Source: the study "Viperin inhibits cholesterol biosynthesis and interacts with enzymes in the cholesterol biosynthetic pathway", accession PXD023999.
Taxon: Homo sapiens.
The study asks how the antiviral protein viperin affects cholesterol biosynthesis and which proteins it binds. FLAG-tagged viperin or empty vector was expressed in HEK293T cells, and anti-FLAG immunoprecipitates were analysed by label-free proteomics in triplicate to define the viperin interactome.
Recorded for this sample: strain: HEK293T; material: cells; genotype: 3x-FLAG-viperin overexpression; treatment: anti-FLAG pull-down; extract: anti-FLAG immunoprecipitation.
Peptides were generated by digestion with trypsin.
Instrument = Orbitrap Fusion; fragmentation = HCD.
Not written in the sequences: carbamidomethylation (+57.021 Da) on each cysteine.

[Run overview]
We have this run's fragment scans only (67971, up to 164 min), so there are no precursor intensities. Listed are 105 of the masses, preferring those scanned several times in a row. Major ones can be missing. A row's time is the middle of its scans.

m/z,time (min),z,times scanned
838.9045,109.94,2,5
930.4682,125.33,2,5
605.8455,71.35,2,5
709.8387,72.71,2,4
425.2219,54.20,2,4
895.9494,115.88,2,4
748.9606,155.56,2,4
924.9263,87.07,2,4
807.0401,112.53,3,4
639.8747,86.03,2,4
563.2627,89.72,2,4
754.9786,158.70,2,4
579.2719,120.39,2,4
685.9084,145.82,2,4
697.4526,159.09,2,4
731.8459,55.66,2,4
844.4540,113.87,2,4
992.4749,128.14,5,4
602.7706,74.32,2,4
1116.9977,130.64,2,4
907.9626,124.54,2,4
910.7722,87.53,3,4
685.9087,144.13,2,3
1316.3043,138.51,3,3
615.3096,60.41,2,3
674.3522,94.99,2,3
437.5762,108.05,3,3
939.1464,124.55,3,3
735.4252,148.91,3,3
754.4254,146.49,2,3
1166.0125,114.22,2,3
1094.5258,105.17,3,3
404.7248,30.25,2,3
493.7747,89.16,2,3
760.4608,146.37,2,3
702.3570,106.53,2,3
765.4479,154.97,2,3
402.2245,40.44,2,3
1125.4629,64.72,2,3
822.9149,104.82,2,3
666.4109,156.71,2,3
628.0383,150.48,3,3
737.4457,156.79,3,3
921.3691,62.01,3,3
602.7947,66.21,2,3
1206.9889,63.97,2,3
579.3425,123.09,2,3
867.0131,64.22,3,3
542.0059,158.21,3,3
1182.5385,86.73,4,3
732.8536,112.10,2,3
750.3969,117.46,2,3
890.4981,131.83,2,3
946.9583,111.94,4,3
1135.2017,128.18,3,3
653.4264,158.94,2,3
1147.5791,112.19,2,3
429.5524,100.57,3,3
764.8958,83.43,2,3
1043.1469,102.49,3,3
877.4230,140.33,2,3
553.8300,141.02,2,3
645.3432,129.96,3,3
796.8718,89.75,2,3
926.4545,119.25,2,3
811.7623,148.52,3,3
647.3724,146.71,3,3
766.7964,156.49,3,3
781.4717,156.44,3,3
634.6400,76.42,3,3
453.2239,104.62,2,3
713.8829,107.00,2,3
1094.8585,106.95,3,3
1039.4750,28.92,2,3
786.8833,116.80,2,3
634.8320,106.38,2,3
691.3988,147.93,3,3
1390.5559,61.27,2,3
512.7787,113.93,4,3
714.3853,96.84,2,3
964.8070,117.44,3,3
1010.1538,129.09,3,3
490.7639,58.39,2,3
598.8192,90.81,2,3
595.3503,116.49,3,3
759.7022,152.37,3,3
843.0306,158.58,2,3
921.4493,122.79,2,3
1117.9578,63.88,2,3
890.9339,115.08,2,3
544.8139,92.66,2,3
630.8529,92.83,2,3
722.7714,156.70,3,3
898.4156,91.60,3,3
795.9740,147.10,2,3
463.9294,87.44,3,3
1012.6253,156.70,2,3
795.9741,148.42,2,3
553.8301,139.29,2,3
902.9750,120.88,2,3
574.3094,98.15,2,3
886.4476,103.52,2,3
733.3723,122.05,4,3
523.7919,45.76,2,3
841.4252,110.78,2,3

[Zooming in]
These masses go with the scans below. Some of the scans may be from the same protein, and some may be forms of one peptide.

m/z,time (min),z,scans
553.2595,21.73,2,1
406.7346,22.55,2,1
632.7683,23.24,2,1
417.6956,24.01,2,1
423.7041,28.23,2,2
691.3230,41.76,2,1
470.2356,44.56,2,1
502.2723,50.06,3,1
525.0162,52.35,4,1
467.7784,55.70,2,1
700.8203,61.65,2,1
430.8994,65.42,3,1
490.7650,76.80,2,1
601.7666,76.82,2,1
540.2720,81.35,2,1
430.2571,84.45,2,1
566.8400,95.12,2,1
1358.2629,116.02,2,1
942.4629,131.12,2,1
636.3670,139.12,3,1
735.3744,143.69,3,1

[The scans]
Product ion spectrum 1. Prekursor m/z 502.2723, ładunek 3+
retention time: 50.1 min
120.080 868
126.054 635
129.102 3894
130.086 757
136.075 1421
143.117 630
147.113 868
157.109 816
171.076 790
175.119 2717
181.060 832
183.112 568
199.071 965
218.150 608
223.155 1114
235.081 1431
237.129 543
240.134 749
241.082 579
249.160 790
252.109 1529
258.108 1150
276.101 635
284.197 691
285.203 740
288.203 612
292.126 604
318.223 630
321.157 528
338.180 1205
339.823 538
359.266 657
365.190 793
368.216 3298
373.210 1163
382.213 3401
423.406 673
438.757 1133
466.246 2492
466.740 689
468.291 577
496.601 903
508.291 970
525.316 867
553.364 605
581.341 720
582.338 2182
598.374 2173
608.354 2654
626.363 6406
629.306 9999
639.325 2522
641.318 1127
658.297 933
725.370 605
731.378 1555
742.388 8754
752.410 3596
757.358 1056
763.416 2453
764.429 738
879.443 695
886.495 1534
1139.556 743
Peaks accounted for: y1 175.119, y2 338.180, y3 466.246, y4 629.306, y5 742.388, y6 879.443, b4 468.291, b5 525.316, b6 626.363, b7 763.416, b7 2+ 382.213, b8 2+ 438.757, y1-H2O 157.109, y2-NH3 321.157, y5-NH3 725.370, b5-NH3 508.291, b6-H2O 608.354, b7-H2O 2+ 373.210, prec-NH3 3+ 496.601, Imm-Y 136.075
Top hit: RPITGTHLYQYR
Conf.: very high, 99%
Could also be: none
Protein: StAR-related lipid transfer protein 7, mitochondrial (STARD7, Q9NQZ5)

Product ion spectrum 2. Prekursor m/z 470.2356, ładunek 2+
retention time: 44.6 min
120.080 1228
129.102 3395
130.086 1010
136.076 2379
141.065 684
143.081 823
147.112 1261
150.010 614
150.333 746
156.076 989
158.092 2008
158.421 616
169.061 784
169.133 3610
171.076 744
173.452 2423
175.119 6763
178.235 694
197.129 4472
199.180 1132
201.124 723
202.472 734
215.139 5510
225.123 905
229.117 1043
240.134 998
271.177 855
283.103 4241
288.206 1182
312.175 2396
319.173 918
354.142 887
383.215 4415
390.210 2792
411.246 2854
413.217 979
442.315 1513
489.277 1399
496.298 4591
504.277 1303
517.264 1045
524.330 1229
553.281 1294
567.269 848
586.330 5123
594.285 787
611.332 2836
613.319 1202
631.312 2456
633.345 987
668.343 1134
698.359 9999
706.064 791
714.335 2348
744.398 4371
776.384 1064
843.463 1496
Peaks accounted for: y1 175.119, y3 319.173, y4 390.210, y5 489.277, y6 586.330, b2 169.061, b3 283.103, b4 354.142, y1-NH3 158.092, a2 141.065
Top hit: [-17.0265]-QGNAPVASGR
Conf.: very high, 99%
Could also be: none
Protein: DnaJ homolog subfamily C member 14 (DNAJC14, Q6Y2X3)

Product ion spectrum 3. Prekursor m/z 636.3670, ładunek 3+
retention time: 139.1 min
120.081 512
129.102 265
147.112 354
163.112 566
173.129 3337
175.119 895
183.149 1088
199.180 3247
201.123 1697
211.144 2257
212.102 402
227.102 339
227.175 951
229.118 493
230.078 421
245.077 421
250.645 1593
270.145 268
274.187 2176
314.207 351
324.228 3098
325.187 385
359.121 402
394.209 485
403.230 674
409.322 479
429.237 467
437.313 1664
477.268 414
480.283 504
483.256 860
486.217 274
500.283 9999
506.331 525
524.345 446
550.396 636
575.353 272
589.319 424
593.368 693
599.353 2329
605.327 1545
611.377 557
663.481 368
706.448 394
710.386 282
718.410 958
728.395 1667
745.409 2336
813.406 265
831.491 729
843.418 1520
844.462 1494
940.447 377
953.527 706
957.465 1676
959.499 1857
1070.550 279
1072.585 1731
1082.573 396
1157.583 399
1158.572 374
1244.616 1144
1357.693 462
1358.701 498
Peaks accounted for: y1 175.119, y2 274.187, y3 403.230, y4 500.283, y4 2+ 250.645, y5 599.353, y6 728.395, y7 843.418, y8 957.465, y9 1070.550, y10 1157.583, y11 1244.616, y12 1357.693, b2 227.175, b3 324.228, b4 437.313, b5 550.396, b6 663.481, y4-NH3 483.256, y6-H2O 710.386, y8-NH3 940.447, a2 199.180, IP-CO internal 183.149, IP internal 211.144, PE internal 227.102, EV internal 229.118, ND internal 230.078, DE internal 245.077, NDE internal 359.121, PLLLS internal 524.345, PLLLSS internal 611.377, y12 isotope 1358.701
Top hit: LIPLLLSSLNDEVPEVR
Conf.: very high, 99%
Could also be: none
Protein: Dynein axonemal assembly factor 5 (DNAAF5, Q86Y56)
Another precursor seems to contribute: SILDVGVEEAIK (2+), giving y1 147.112, b2 201.123, b3 314.207, b4 429.237, y5 589.319, y7 745.409, y9 959.499, y10 1072.585

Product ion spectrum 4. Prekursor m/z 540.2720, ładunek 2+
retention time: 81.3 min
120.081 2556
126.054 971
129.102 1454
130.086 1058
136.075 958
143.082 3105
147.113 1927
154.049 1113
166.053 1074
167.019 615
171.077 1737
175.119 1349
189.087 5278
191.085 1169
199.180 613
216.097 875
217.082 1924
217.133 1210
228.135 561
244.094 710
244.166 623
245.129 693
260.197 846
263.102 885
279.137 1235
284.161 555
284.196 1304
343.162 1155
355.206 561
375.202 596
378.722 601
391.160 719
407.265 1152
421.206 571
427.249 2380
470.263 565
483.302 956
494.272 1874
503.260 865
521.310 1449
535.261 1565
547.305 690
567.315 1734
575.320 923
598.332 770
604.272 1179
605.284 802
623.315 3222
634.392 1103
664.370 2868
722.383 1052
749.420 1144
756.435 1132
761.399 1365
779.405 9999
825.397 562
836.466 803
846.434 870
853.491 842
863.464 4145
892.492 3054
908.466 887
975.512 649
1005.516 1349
Peaks accounted for: y1 147.113, y2 260.197, y3 407.265, y4 521.310, y5 634.392, y6 749.420, y7 863.464, b2 217.082, y1-H2O 129.102, y1-NH3 130.086, y7-NH3 846.434, a2 189.087, NDL internal 343.162, LNF internal 375.202, Imm-F 120.081
Top hit: SENDLNFIK
Conf.: very high, 99%
Could also be: none
Protein: Elongation factor 2 (EEF2, P13639)

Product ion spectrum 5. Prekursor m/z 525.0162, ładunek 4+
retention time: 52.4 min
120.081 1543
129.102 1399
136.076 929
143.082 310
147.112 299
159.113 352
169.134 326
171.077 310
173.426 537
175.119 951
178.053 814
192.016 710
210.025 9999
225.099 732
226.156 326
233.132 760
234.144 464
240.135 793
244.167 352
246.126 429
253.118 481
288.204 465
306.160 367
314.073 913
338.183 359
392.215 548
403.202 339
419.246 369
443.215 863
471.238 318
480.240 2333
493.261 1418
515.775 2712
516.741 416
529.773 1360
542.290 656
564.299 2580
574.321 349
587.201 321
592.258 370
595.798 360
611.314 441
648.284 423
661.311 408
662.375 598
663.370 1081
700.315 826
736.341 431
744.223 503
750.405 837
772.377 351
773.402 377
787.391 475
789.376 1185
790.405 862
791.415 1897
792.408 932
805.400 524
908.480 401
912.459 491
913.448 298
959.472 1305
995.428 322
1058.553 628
Peaks accounted for: y1 147.112, y2 234.144, y4 392.215, y5 493.261, y6 564.299, y7 663.370, y8 750.405, y10 908.480, b2 225.099, b3 338.183, b8 805.400, b8 2+ 403.202, b10 959.472, b10 2+ 480.240, b11 1058.553, b11 2+ 529.773, y1-H2O 129.102, b4-H2O 419.246, b8-H2O 787.391, b10-H2O 2+ 471.238
Top hit: SHLVHGSSPGVMGTSVATSASK
Conf.: very high, 99%
Could also be: none
Protein: Nuclear pore complex protein Nup214 (NUP214, P35658)

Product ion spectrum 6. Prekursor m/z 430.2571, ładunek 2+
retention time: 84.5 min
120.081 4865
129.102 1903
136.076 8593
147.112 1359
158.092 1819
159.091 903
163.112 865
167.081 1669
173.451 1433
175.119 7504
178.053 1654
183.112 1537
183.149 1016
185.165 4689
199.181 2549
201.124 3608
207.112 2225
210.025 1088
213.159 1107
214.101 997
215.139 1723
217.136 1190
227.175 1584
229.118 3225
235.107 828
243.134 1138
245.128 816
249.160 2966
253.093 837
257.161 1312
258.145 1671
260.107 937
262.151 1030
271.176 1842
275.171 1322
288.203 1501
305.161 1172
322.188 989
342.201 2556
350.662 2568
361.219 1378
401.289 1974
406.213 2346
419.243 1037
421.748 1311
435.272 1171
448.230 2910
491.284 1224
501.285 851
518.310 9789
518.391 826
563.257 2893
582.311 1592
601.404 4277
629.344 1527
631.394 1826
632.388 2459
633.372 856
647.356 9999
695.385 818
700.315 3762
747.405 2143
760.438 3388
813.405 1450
Peaks accounted for: y1 175.119, y2 288.203, y3 419.243, y4 518.310, y5 647.356, y6 760.438, b2 213.159, b3 342.201, y1-NH3 158.092, y2-NH3 271.176, y4-NH3 501.285, y5-H2O 629.344, a2 185.165, prec-NH3 2+ 421.748
Top hit: VLEVMLR
Conf.: very high, 99%
Could also be: none
Protein: TELO2-interacting protein 1 homolog (TTI1, O43156)

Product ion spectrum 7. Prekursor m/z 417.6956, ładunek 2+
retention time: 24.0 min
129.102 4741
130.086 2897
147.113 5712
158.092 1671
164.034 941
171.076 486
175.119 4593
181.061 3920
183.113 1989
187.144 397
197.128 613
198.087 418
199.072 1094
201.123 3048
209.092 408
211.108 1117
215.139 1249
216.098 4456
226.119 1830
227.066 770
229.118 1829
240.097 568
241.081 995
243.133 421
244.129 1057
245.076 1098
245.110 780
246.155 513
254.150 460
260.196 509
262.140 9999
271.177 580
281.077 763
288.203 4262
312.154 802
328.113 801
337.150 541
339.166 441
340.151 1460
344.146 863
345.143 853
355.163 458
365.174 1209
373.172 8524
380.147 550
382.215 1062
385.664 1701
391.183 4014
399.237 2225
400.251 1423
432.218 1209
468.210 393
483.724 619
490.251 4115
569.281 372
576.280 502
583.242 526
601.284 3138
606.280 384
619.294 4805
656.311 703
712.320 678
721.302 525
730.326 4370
Peaks accounted for: y1 147.113, y2 262.140, y3 391.183, y4 490.251, y5 619.294, b2 216.098, b3 345.143, y1-H2O 129.102, y1-NH3 130.086, y2-H2O 244.129, y2-NH3 245.110, y3-H2O 373.172, y5-H2O 601.284, y6-NH3 730.326, y6-H2O 2+ 365.174, b2-H2O 198.087, b2-NH3 199.072, b3-NH3 328.113, EV-CO internal 201.123, EV-H2O internal 211.108, ED-H2O internal 227.066, EV internal 229.118, ED internal 245.076, VED internal 344.146
Top hit: SQEVEDK
Conf.: very high, 99%
Could also be: none
Protein: Kinesin-1 heavy chain (KIF5B, P33176) (or a close relative)

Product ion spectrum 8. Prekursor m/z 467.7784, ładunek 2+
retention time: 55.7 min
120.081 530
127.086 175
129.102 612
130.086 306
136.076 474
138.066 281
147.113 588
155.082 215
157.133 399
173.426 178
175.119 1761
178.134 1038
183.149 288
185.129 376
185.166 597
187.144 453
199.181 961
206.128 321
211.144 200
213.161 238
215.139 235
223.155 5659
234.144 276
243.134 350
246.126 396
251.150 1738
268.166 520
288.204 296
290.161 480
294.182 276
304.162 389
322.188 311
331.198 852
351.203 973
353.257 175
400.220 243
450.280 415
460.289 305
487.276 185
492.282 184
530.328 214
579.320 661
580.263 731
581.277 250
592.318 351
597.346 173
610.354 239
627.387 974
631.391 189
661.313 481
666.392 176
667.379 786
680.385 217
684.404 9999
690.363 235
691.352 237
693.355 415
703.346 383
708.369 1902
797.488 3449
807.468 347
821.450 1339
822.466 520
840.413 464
Peaks accounted for: y1 175.119, y2 304.162, y4 530.328, y5 627.387, y6 684.404, y7 797.488, b2 251.150, b6 631.391, y3-NH3 400.220, y5-NH3 610.354, y6-H2O 666.392, y6-NH3 667.379, b3-H2O 290.161, a2 223.155, GP-CO internal 127.086, GP internal 155.082, PL-CO internal 183.149, PL internal 211.144, LE-CO internal 215.139, LE internal 243.134, IGP internal 268.166
Top hit: HIGPLLER
Conf.: very high, 99%
Could also be: none
Protein: Dynein axonemal assembly factor 5 (DNAAF5, Q86Y56)

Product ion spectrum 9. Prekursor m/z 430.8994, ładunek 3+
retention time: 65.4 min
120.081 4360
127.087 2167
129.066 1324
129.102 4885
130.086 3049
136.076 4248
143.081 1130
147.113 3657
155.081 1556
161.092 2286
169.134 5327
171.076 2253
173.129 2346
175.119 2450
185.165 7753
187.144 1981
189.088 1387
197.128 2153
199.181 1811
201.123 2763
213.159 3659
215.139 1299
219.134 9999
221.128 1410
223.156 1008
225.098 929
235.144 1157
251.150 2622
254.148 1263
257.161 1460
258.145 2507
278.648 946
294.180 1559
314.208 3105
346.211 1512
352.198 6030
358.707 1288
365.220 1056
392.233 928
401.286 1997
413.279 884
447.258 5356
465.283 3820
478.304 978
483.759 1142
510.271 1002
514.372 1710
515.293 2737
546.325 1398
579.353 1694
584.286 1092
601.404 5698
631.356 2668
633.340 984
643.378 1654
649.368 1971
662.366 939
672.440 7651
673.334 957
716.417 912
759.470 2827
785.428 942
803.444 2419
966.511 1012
Peaks accounted for: y1 147.113, y2 294.180, y3 365.220, y4 478.304, y5 579.353, y6 716.417, y6 2+ 358.707, y7 803.444, y8 966.511, y8 2+ 483.759, b2 129.066, y1-H2O 129.102, y1-NH3 130.086, y7-H2O 785.428, Imm-F 120.081, Imm-Y 136.076
Top hit: AGPVYSHTLAFK
Conf.: very high, 99%
Could also be: none
Protein: TELO2-interacting protein 1 homolog (TTI1, O43156)

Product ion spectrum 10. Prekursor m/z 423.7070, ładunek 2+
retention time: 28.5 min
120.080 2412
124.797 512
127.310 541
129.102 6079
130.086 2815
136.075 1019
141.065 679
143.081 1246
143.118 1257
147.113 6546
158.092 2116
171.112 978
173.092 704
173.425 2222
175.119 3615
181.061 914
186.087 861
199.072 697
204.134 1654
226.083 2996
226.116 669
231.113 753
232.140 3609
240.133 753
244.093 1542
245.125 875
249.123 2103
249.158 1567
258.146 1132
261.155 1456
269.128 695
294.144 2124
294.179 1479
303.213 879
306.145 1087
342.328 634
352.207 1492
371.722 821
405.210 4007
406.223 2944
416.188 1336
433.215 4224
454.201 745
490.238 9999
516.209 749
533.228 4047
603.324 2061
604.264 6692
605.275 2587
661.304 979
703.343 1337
Peaks accounted for: y1 175.119, y4 433.215, y5 490.238, y6 603.324, b2 244.093, y1-NH3 158.092, y2-NH3 245.125, y4-NH3 416.188, b2-H2O 226.083
Top hit: ENLGGNSR
Conf.: high, 95%
Could also be: none
Protein: Kinesin-like protein KIF1A (KIF1A, Q12756) (or a close relative)

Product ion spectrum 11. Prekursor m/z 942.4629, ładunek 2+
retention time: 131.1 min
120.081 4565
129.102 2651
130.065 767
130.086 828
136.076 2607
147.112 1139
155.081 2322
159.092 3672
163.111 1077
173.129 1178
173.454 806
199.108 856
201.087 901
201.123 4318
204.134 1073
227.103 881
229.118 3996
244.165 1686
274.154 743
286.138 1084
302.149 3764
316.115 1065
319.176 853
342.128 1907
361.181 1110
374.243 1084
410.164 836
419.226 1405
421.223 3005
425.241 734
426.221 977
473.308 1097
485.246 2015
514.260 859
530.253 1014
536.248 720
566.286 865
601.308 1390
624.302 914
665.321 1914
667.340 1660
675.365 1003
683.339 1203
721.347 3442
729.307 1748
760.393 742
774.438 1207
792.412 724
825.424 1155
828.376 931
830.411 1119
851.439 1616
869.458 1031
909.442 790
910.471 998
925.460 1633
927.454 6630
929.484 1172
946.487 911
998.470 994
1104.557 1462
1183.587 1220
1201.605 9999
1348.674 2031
Peaks accounted for: y1 147.112, y2 204.134, y4 374.243, y5 473.308, y7 675.365, y8 774.438, y10 946.487, y12 1104.557, y13 1201.605, y13 2+ 601.308, y14 1348.674, y17 2+ 825.424, b5 536.248, y1-H2O 129.102, y1-NH3 130.086, y13-H2O 1183.587, b6-H2O 665.321, PGF internal 302.149, Imm-F 120.081
Top hit: FSPGFFPGTGDVSDVGLGK
Conf.: very high, 99%
Could also be: none
Protein: Histone deacetylase 8 (HDAC8, Q9BY41)

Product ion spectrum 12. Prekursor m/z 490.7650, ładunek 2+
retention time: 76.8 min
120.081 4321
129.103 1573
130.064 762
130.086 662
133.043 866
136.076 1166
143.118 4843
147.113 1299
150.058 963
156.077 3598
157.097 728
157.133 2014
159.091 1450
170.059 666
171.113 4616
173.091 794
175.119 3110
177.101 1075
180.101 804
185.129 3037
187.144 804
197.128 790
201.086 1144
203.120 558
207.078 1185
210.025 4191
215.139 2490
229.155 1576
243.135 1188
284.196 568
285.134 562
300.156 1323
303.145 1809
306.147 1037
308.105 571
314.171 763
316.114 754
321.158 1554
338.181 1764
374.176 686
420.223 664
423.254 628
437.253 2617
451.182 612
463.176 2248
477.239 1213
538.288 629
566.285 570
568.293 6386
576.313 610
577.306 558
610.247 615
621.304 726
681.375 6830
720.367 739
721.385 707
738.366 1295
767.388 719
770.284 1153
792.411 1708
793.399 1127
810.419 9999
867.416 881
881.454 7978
Peaks accounted for: y1 175.119, y2 338.181, y3 437.253, y4 568.293, y5 681.375, y6 810.419, y7 881.454, b2 171.113, b3 300.156, y2-NH3 321.158, y3-NH3 420.223, y6-H2O 792.411, y6-NH3 793.399, a2 143.118, AE-CO internal 173.091, AE internal 201.086, EL-CO internal 215.139, EL internal 243.135, AEL internal 314.171, ELM internal 374.176, Imm-Y 136.076
Top hit: VAELMVYR
Conf.: very high, 99%
Could also be: none
Protein: TELO2-interacting protein 1 homolog (TTI1, O43156)

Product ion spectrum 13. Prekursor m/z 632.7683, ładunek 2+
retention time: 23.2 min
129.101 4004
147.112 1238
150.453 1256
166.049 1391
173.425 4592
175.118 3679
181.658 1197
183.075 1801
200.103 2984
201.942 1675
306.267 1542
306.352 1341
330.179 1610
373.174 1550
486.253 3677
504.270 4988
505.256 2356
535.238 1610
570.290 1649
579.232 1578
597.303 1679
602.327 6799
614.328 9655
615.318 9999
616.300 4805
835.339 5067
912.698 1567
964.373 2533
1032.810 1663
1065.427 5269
Peaks accounted for: y1 147.112, y5 535.238, y8 835.339, y9 964.373, y10 1065.427, b2 200.103, y1-H2O 129.101, b2-NH3 183.075
Top hit: AQTEGNEDSEGK
Conf.: high, 90%
Could also be: none
Protein: StAR-related lipid transfer protein 7, mitochondrial (STARD7, Q9NQZ5)

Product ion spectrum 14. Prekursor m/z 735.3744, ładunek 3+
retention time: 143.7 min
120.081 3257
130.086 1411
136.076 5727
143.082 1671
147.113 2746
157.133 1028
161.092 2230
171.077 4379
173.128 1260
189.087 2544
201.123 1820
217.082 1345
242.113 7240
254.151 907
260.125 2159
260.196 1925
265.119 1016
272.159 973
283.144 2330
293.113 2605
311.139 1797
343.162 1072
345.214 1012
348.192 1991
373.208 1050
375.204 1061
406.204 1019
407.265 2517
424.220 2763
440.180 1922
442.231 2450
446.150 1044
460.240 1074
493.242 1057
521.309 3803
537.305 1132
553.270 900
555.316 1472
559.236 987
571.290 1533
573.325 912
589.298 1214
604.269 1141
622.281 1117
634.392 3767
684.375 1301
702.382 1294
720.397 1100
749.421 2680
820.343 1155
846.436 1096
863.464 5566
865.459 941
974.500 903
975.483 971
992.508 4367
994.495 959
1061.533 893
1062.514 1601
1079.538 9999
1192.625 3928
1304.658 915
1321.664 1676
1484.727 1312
Relative to scan 4, the neutral mass is about 1124.57 Da heavier. The peaks in common include scan 4's y1, y2, y3, y4, y5, y6 and y7.
Peaks accounted for: y1 147.113, y2 260.196, y3 407.265, y4 521.309, y5 634.392, y6 749.421, y7 863.464, y8 992.508, y9 1079.538, y10 1192.625, y11 1321.664, y12 1484.727, b2 189.087, b3 260.125, b4 373.208, b5 460.240, b6 573.325, b7 720.397, y1-NH3 130.086, y7-NH3 846.436, y8-H2O 974.500, y8-NH3 975.483, y9-H2O 1061.533, y9-NH3 1062.514, b2-H2O 171.077, b3-H2O 242.113, b5-H2O 442.231, b6-H2O 555.316, b7-H2O 702.382, b9-H2O 994.495, a2 161.092, a4 345.214, IS-CO internal 173.128, IS internal 201.123, SE internal 217.082, AIS-H2O internal 254.151, YE-CO internal 265.119, AIS internal 272.159, FY-CO internal 283.144, YE internal 293.113, FY internal 311.139, NDL internal 343.162, SLF internal 348.192, LNF internal 375.204, LFY internal 424.220, FYE internal 440.180, SEND internal 446.150, LFYE internal 553.270, Imm-F 120.081, Imm-Y 136.076
Top hit: STAISLFYELSENDLNFIK
Conf.: very high, 99%
Could also be: none
Protein: Elongation factor 2 (EEF2, P13639)

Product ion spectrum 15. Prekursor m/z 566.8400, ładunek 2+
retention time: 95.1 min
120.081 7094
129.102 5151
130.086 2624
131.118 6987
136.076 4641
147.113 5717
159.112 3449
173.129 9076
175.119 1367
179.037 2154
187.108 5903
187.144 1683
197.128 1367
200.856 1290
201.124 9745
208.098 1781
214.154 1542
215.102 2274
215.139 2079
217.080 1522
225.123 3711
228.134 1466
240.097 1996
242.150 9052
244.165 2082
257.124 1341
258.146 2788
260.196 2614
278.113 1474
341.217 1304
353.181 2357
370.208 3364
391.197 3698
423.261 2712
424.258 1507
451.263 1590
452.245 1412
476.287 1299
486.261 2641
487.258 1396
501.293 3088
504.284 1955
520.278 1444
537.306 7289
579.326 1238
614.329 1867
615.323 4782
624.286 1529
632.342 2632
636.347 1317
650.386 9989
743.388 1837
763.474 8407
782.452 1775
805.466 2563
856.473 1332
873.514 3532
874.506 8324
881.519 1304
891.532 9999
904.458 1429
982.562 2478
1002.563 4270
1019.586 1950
Peaks accounted for: y1 147.113, y2 260.196, y3 423.261, y4 537.306, y5 650.386, y6 763.474, y7 891.532, y8 1019.586, b2 242.150, b3 370.208, y1-H2O 129.102, y1-NH3 130.086, y4-NH3 520.278, y7-NH3 874.506, y8-NH3 1002.563, b2-NH3 225.123, b3-NH3 353.181, a2 214.154, LN internal 228.134, QQ internal 257.124, NY internal 278.113, ILN internal 341.217, LNY internal 391.197, ILNY internal 504.284, Imm-Y 136.076
Top hit: IQQILNYIK
Conf.: very high, 99%
Could also be: none
Protein: Histone deacetylase 8 (HDAC8, Q9BY41)

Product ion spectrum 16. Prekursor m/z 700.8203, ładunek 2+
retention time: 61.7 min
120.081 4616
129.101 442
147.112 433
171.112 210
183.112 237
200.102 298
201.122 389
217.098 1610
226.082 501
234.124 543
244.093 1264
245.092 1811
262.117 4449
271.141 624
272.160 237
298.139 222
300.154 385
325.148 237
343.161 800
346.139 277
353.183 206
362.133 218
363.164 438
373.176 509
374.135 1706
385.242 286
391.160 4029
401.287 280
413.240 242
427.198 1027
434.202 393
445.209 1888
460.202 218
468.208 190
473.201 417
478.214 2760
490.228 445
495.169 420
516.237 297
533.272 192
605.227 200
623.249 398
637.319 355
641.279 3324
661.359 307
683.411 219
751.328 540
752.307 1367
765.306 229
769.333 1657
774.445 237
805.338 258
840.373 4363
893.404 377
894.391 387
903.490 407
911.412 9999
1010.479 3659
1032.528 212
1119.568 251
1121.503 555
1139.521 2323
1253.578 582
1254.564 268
Peaks accounted for: y1 147.112, y4 478.214, y5 641.279, y6 769.333, y7 840.373, y8 911.412, y9 1010.479, y11 1253.578, b2 262.117, b3 391.160, b4 490.228, y1-H2O 129.101, y3-H2O 373.176, y4-H2O 460.202, y6-H2O 751.328, y6-NH3 752.307, y8-H2O 893.404, y8-NH3 894.391, b2-NH3 245.092, b3-NH3 374.135, b4-NH3 473.201, b10-H2O 1121.503, a2 234.124, a3 363.164, VA internal 171.112, AQ internal 200.102, NE-H2O internal 226.082, NE internal 244.093, AAQ internal 271.141, EVA internal 300.154, NEV internal 343.161, AAQY internal 434.202, YSED internal 495.169, Imm-F 120.081
Top hit: FNEVAAQYSEDK
Conf.: very high, 99%
Could also be: none
Protein: Peptidyl-prolyl cis-trans isomerase NIMA-interacting 4 (PIN4, Q9Y237)

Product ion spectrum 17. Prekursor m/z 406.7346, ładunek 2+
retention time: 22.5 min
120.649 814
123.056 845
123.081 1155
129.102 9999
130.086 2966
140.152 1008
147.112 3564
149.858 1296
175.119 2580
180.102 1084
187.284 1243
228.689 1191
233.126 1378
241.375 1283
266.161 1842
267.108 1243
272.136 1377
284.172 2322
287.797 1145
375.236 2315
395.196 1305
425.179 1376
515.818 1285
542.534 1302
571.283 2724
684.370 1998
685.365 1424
Peaks accounted for: y1 147.112, y2 284.172, y5 571.283, y6 684.370, y1-H2O 129.102, y1-NH3 130.086, y2-H2O 266.161, SAEH internal 425.179
Top hit: KLSAEHK
Conf.: very high, 98%
Could also be: none
Protein: RRP12-like protein (RRP12, Q5JTH9)

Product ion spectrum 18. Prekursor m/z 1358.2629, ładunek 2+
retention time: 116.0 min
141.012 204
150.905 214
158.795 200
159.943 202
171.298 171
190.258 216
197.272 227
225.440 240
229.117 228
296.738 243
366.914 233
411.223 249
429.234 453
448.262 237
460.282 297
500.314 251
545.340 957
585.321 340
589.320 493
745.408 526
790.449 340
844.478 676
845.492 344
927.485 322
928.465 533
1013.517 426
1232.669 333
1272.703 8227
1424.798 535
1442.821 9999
Peaks accounted for: nothing assigned
Top hit: not identified

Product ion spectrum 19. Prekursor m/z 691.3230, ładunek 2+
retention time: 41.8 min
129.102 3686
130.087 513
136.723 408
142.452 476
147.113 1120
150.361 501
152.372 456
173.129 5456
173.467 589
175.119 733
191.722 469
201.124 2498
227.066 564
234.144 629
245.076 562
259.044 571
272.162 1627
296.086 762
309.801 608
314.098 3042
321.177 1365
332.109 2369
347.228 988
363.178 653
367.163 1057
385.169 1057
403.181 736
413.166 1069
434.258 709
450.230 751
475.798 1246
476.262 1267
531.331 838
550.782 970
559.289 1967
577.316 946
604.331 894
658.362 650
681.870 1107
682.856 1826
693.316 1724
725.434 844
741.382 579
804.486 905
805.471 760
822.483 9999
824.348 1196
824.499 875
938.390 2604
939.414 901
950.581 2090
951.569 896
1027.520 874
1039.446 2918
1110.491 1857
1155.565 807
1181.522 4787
Peaks accounted for: y1 175.119, y4 450.230, y6 693.316, y7 824.348, y8 938.390, y9 1039.446, y10 1110.491, y11 1181.522, b2 201.124, b3 272.162, a2 173.129
Top hit: TVAATNMNETSSR
Conf.: very high, 99%
Could also be: none
Protein: Kinesin-like protein KIF1A (KIF1A, Q12756) (or a close relative)
Another precursor seems to contribute: EDSVKPGAHLTVK (2+), giving y1 147.113, b2 245.076, b3 332.109, y3 347.228, y7 725.434, y8 822.483, y9 950.581

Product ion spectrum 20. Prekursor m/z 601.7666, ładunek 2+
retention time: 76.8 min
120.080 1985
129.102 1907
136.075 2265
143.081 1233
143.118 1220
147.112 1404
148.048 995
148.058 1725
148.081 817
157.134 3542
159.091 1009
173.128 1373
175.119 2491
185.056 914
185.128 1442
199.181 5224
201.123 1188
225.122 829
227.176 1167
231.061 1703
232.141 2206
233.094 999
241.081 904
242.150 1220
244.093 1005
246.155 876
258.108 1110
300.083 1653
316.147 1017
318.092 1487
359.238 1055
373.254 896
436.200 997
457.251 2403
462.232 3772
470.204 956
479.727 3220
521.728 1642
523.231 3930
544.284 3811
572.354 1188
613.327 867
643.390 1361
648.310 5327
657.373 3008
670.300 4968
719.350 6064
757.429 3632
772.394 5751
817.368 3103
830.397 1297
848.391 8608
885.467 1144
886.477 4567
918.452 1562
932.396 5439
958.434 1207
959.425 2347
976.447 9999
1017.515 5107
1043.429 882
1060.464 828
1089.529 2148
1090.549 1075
Peaks accounted for: y1 175.119, y3 436.200, y4 523.231, y5 670.300, y6 817.368, y7 932.396, y8 1060.464, b2 143.081, y8-NH3 1043.429, y8-H2O 2+ 521.728, Imm-F 120.080
Top hit: AAQDFFSTCR
Conf.: very high, 99%
Could also be: none
Protein: Uroporphyrinogen decarboxylase (UROD, P06132)
Another precursor seems to contribute: ILQEAWTEGR (2+), giving b2 227.176, y2 232.141, y4 462.232, y5 648.310, y6 719.350, y7 848.391, y8 976.447, y9 1089.529

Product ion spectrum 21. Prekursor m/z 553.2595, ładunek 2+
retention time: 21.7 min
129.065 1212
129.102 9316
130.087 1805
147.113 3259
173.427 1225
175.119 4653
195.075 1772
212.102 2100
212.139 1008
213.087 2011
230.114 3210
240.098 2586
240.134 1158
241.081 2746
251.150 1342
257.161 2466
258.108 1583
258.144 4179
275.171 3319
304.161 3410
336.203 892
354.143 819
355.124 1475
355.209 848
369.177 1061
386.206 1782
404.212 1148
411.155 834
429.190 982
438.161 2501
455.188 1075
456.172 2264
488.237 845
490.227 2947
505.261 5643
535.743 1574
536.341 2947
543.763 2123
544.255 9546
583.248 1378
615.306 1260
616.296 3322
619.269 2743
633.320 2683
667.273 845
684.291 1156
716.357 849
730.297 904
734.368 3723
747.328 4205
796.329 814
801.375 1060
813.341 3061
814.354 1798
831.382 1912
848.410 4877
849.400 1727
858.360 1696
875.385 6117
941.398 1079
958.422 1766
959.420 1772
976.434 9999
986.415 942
Peaks accounted for: y1 147.113, y2 275.171, y3 404.212, y4 505.261, y5 633.320, y6 734.368, y7 848.410, b2 258.108, y1-H2O 129.102, y1-NH3 130.087, y2-H2O 257.161, y2-NH3 258.144, y3-H2O 386.206, y4-NH3 488.237, y5-H2O 615.306, y5-NH3 616.296, y6-H2O 716.357, y7-NH3 831.382, b2-H2O 240.098, b2-NH3 241.081, b3-H2O 354.143, b3-NH3 355.124, b4-H2O 455.188, b4-NH3 456.172, b5-H2O 583.248, b6-H2O 684.291, b7-H2O 813.341, b8-H2O 941.398, a2 230.114, prec-H2O 2+ 544.255
Top hit: QENTQTEQK
Conf.: very high, 99%
Could also be: none
Protein: Kinesin-1 heavy chain (KIF5B, P33176)
Another precursor seems to contribute: KTQQEGEER (2+), giving y1 175.119, y2 304.161, y4 490.227, y5 619.269, y6 747.328, b7 801.375, y7 875.385, y8 976.434

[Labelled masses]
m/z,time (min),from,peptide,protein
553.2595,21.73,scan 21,QENTQTEQK,KIF5B
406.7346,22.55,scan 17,KLSAEHK,RRP12
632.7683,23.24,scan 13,AQTEGNEDSEGK,STARD7
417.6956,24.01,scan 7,SQEVEDK,KIF5B (or a close relative)
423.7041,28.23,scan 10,ENLGGNSR,KIF1A (or a close relative)
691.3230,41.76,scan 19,TVAATNMNETSSR,KIF1A (or a close relative)
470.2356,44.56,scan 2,[-17.0265]-QGNAPVASGR,DNAJC14
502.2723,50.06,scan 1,RPITGTHLYQYR,STARD7
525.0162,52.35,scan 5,SHLVHGSSPGVMGTSVATSASK,NUP214
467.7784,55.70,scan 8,HIGPLLER,DNAAF5
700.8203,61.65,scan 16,FNEVAAQYSEDK,PIN4
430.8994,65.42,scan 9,AGPVYSHTLAFK,TTI1
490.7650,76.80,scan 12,VAELMVYR,TTI1
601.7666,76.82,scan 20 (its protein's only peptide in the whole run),AAQDFFSTCR,UROD (rests on one peptide)
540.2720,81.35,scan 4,SENDLNFIK,EEF2
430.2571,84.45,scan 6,VLEVMLR,TTI1
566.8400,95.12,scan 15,IQQILNYIK,HDAC8
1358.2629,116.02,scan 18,unlabelled,-
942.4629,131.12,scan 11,FSPGFFPGTGDVSDVGLGK,HDAC8
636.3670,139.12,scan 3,LIPLLLSSLNDEVPEVR,DNAAF5
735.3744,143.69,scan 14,STAISLFYELSENDLNFIK,EEF2

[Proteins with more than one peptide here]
- Scans 1 and 13: 2 peptides of StAR-related lipid transfer protein 7, mitochondrial (STARD7, Q9NQZ5). These scans cover residues 126-137 and 155-166 of its 370 residues.
- Scans 3 and 8: 2 peptides of Dynein axonemal assembly factor 5 (DNAAF5, Q86Y56). These scans cover residues 286-302 and 562-569 of its 855 residues.
- Scans 4 and 14: 2 peptides of Elongation factor 2 (EEF2, P13639). These scans cover residues 72-90 of its 858 residues.
- Scans 6, 9 and 12: 3 peptides of TELO2-interacting protein 1 homolog (TTI1, O43156). These scans cover residues 268-275, 718-724 and 970-981 of its 1089 residues.
- Scans 7 and 21: 2 peptides of Kinesin-1 heavy chain (KIF5B, P33176). These scans cover residues 214-222 and 506-512 of its 963 residues. 1 of the peptides could also come from a close relative.
- Scans 10 and 19: 2 peptides of Kinesin-like protein KIF1A (KIF1A, Q12756). These scans cover residues 204-216 and 317-324 of its 1690 residues. Each could also come from a close relative.
- Scans 11 and 15: 2 peptides of Histone deacetylase 8 (HDAC8, Q9BY41). These scans cover residues 203-221 and 362-370 of its 377 residues.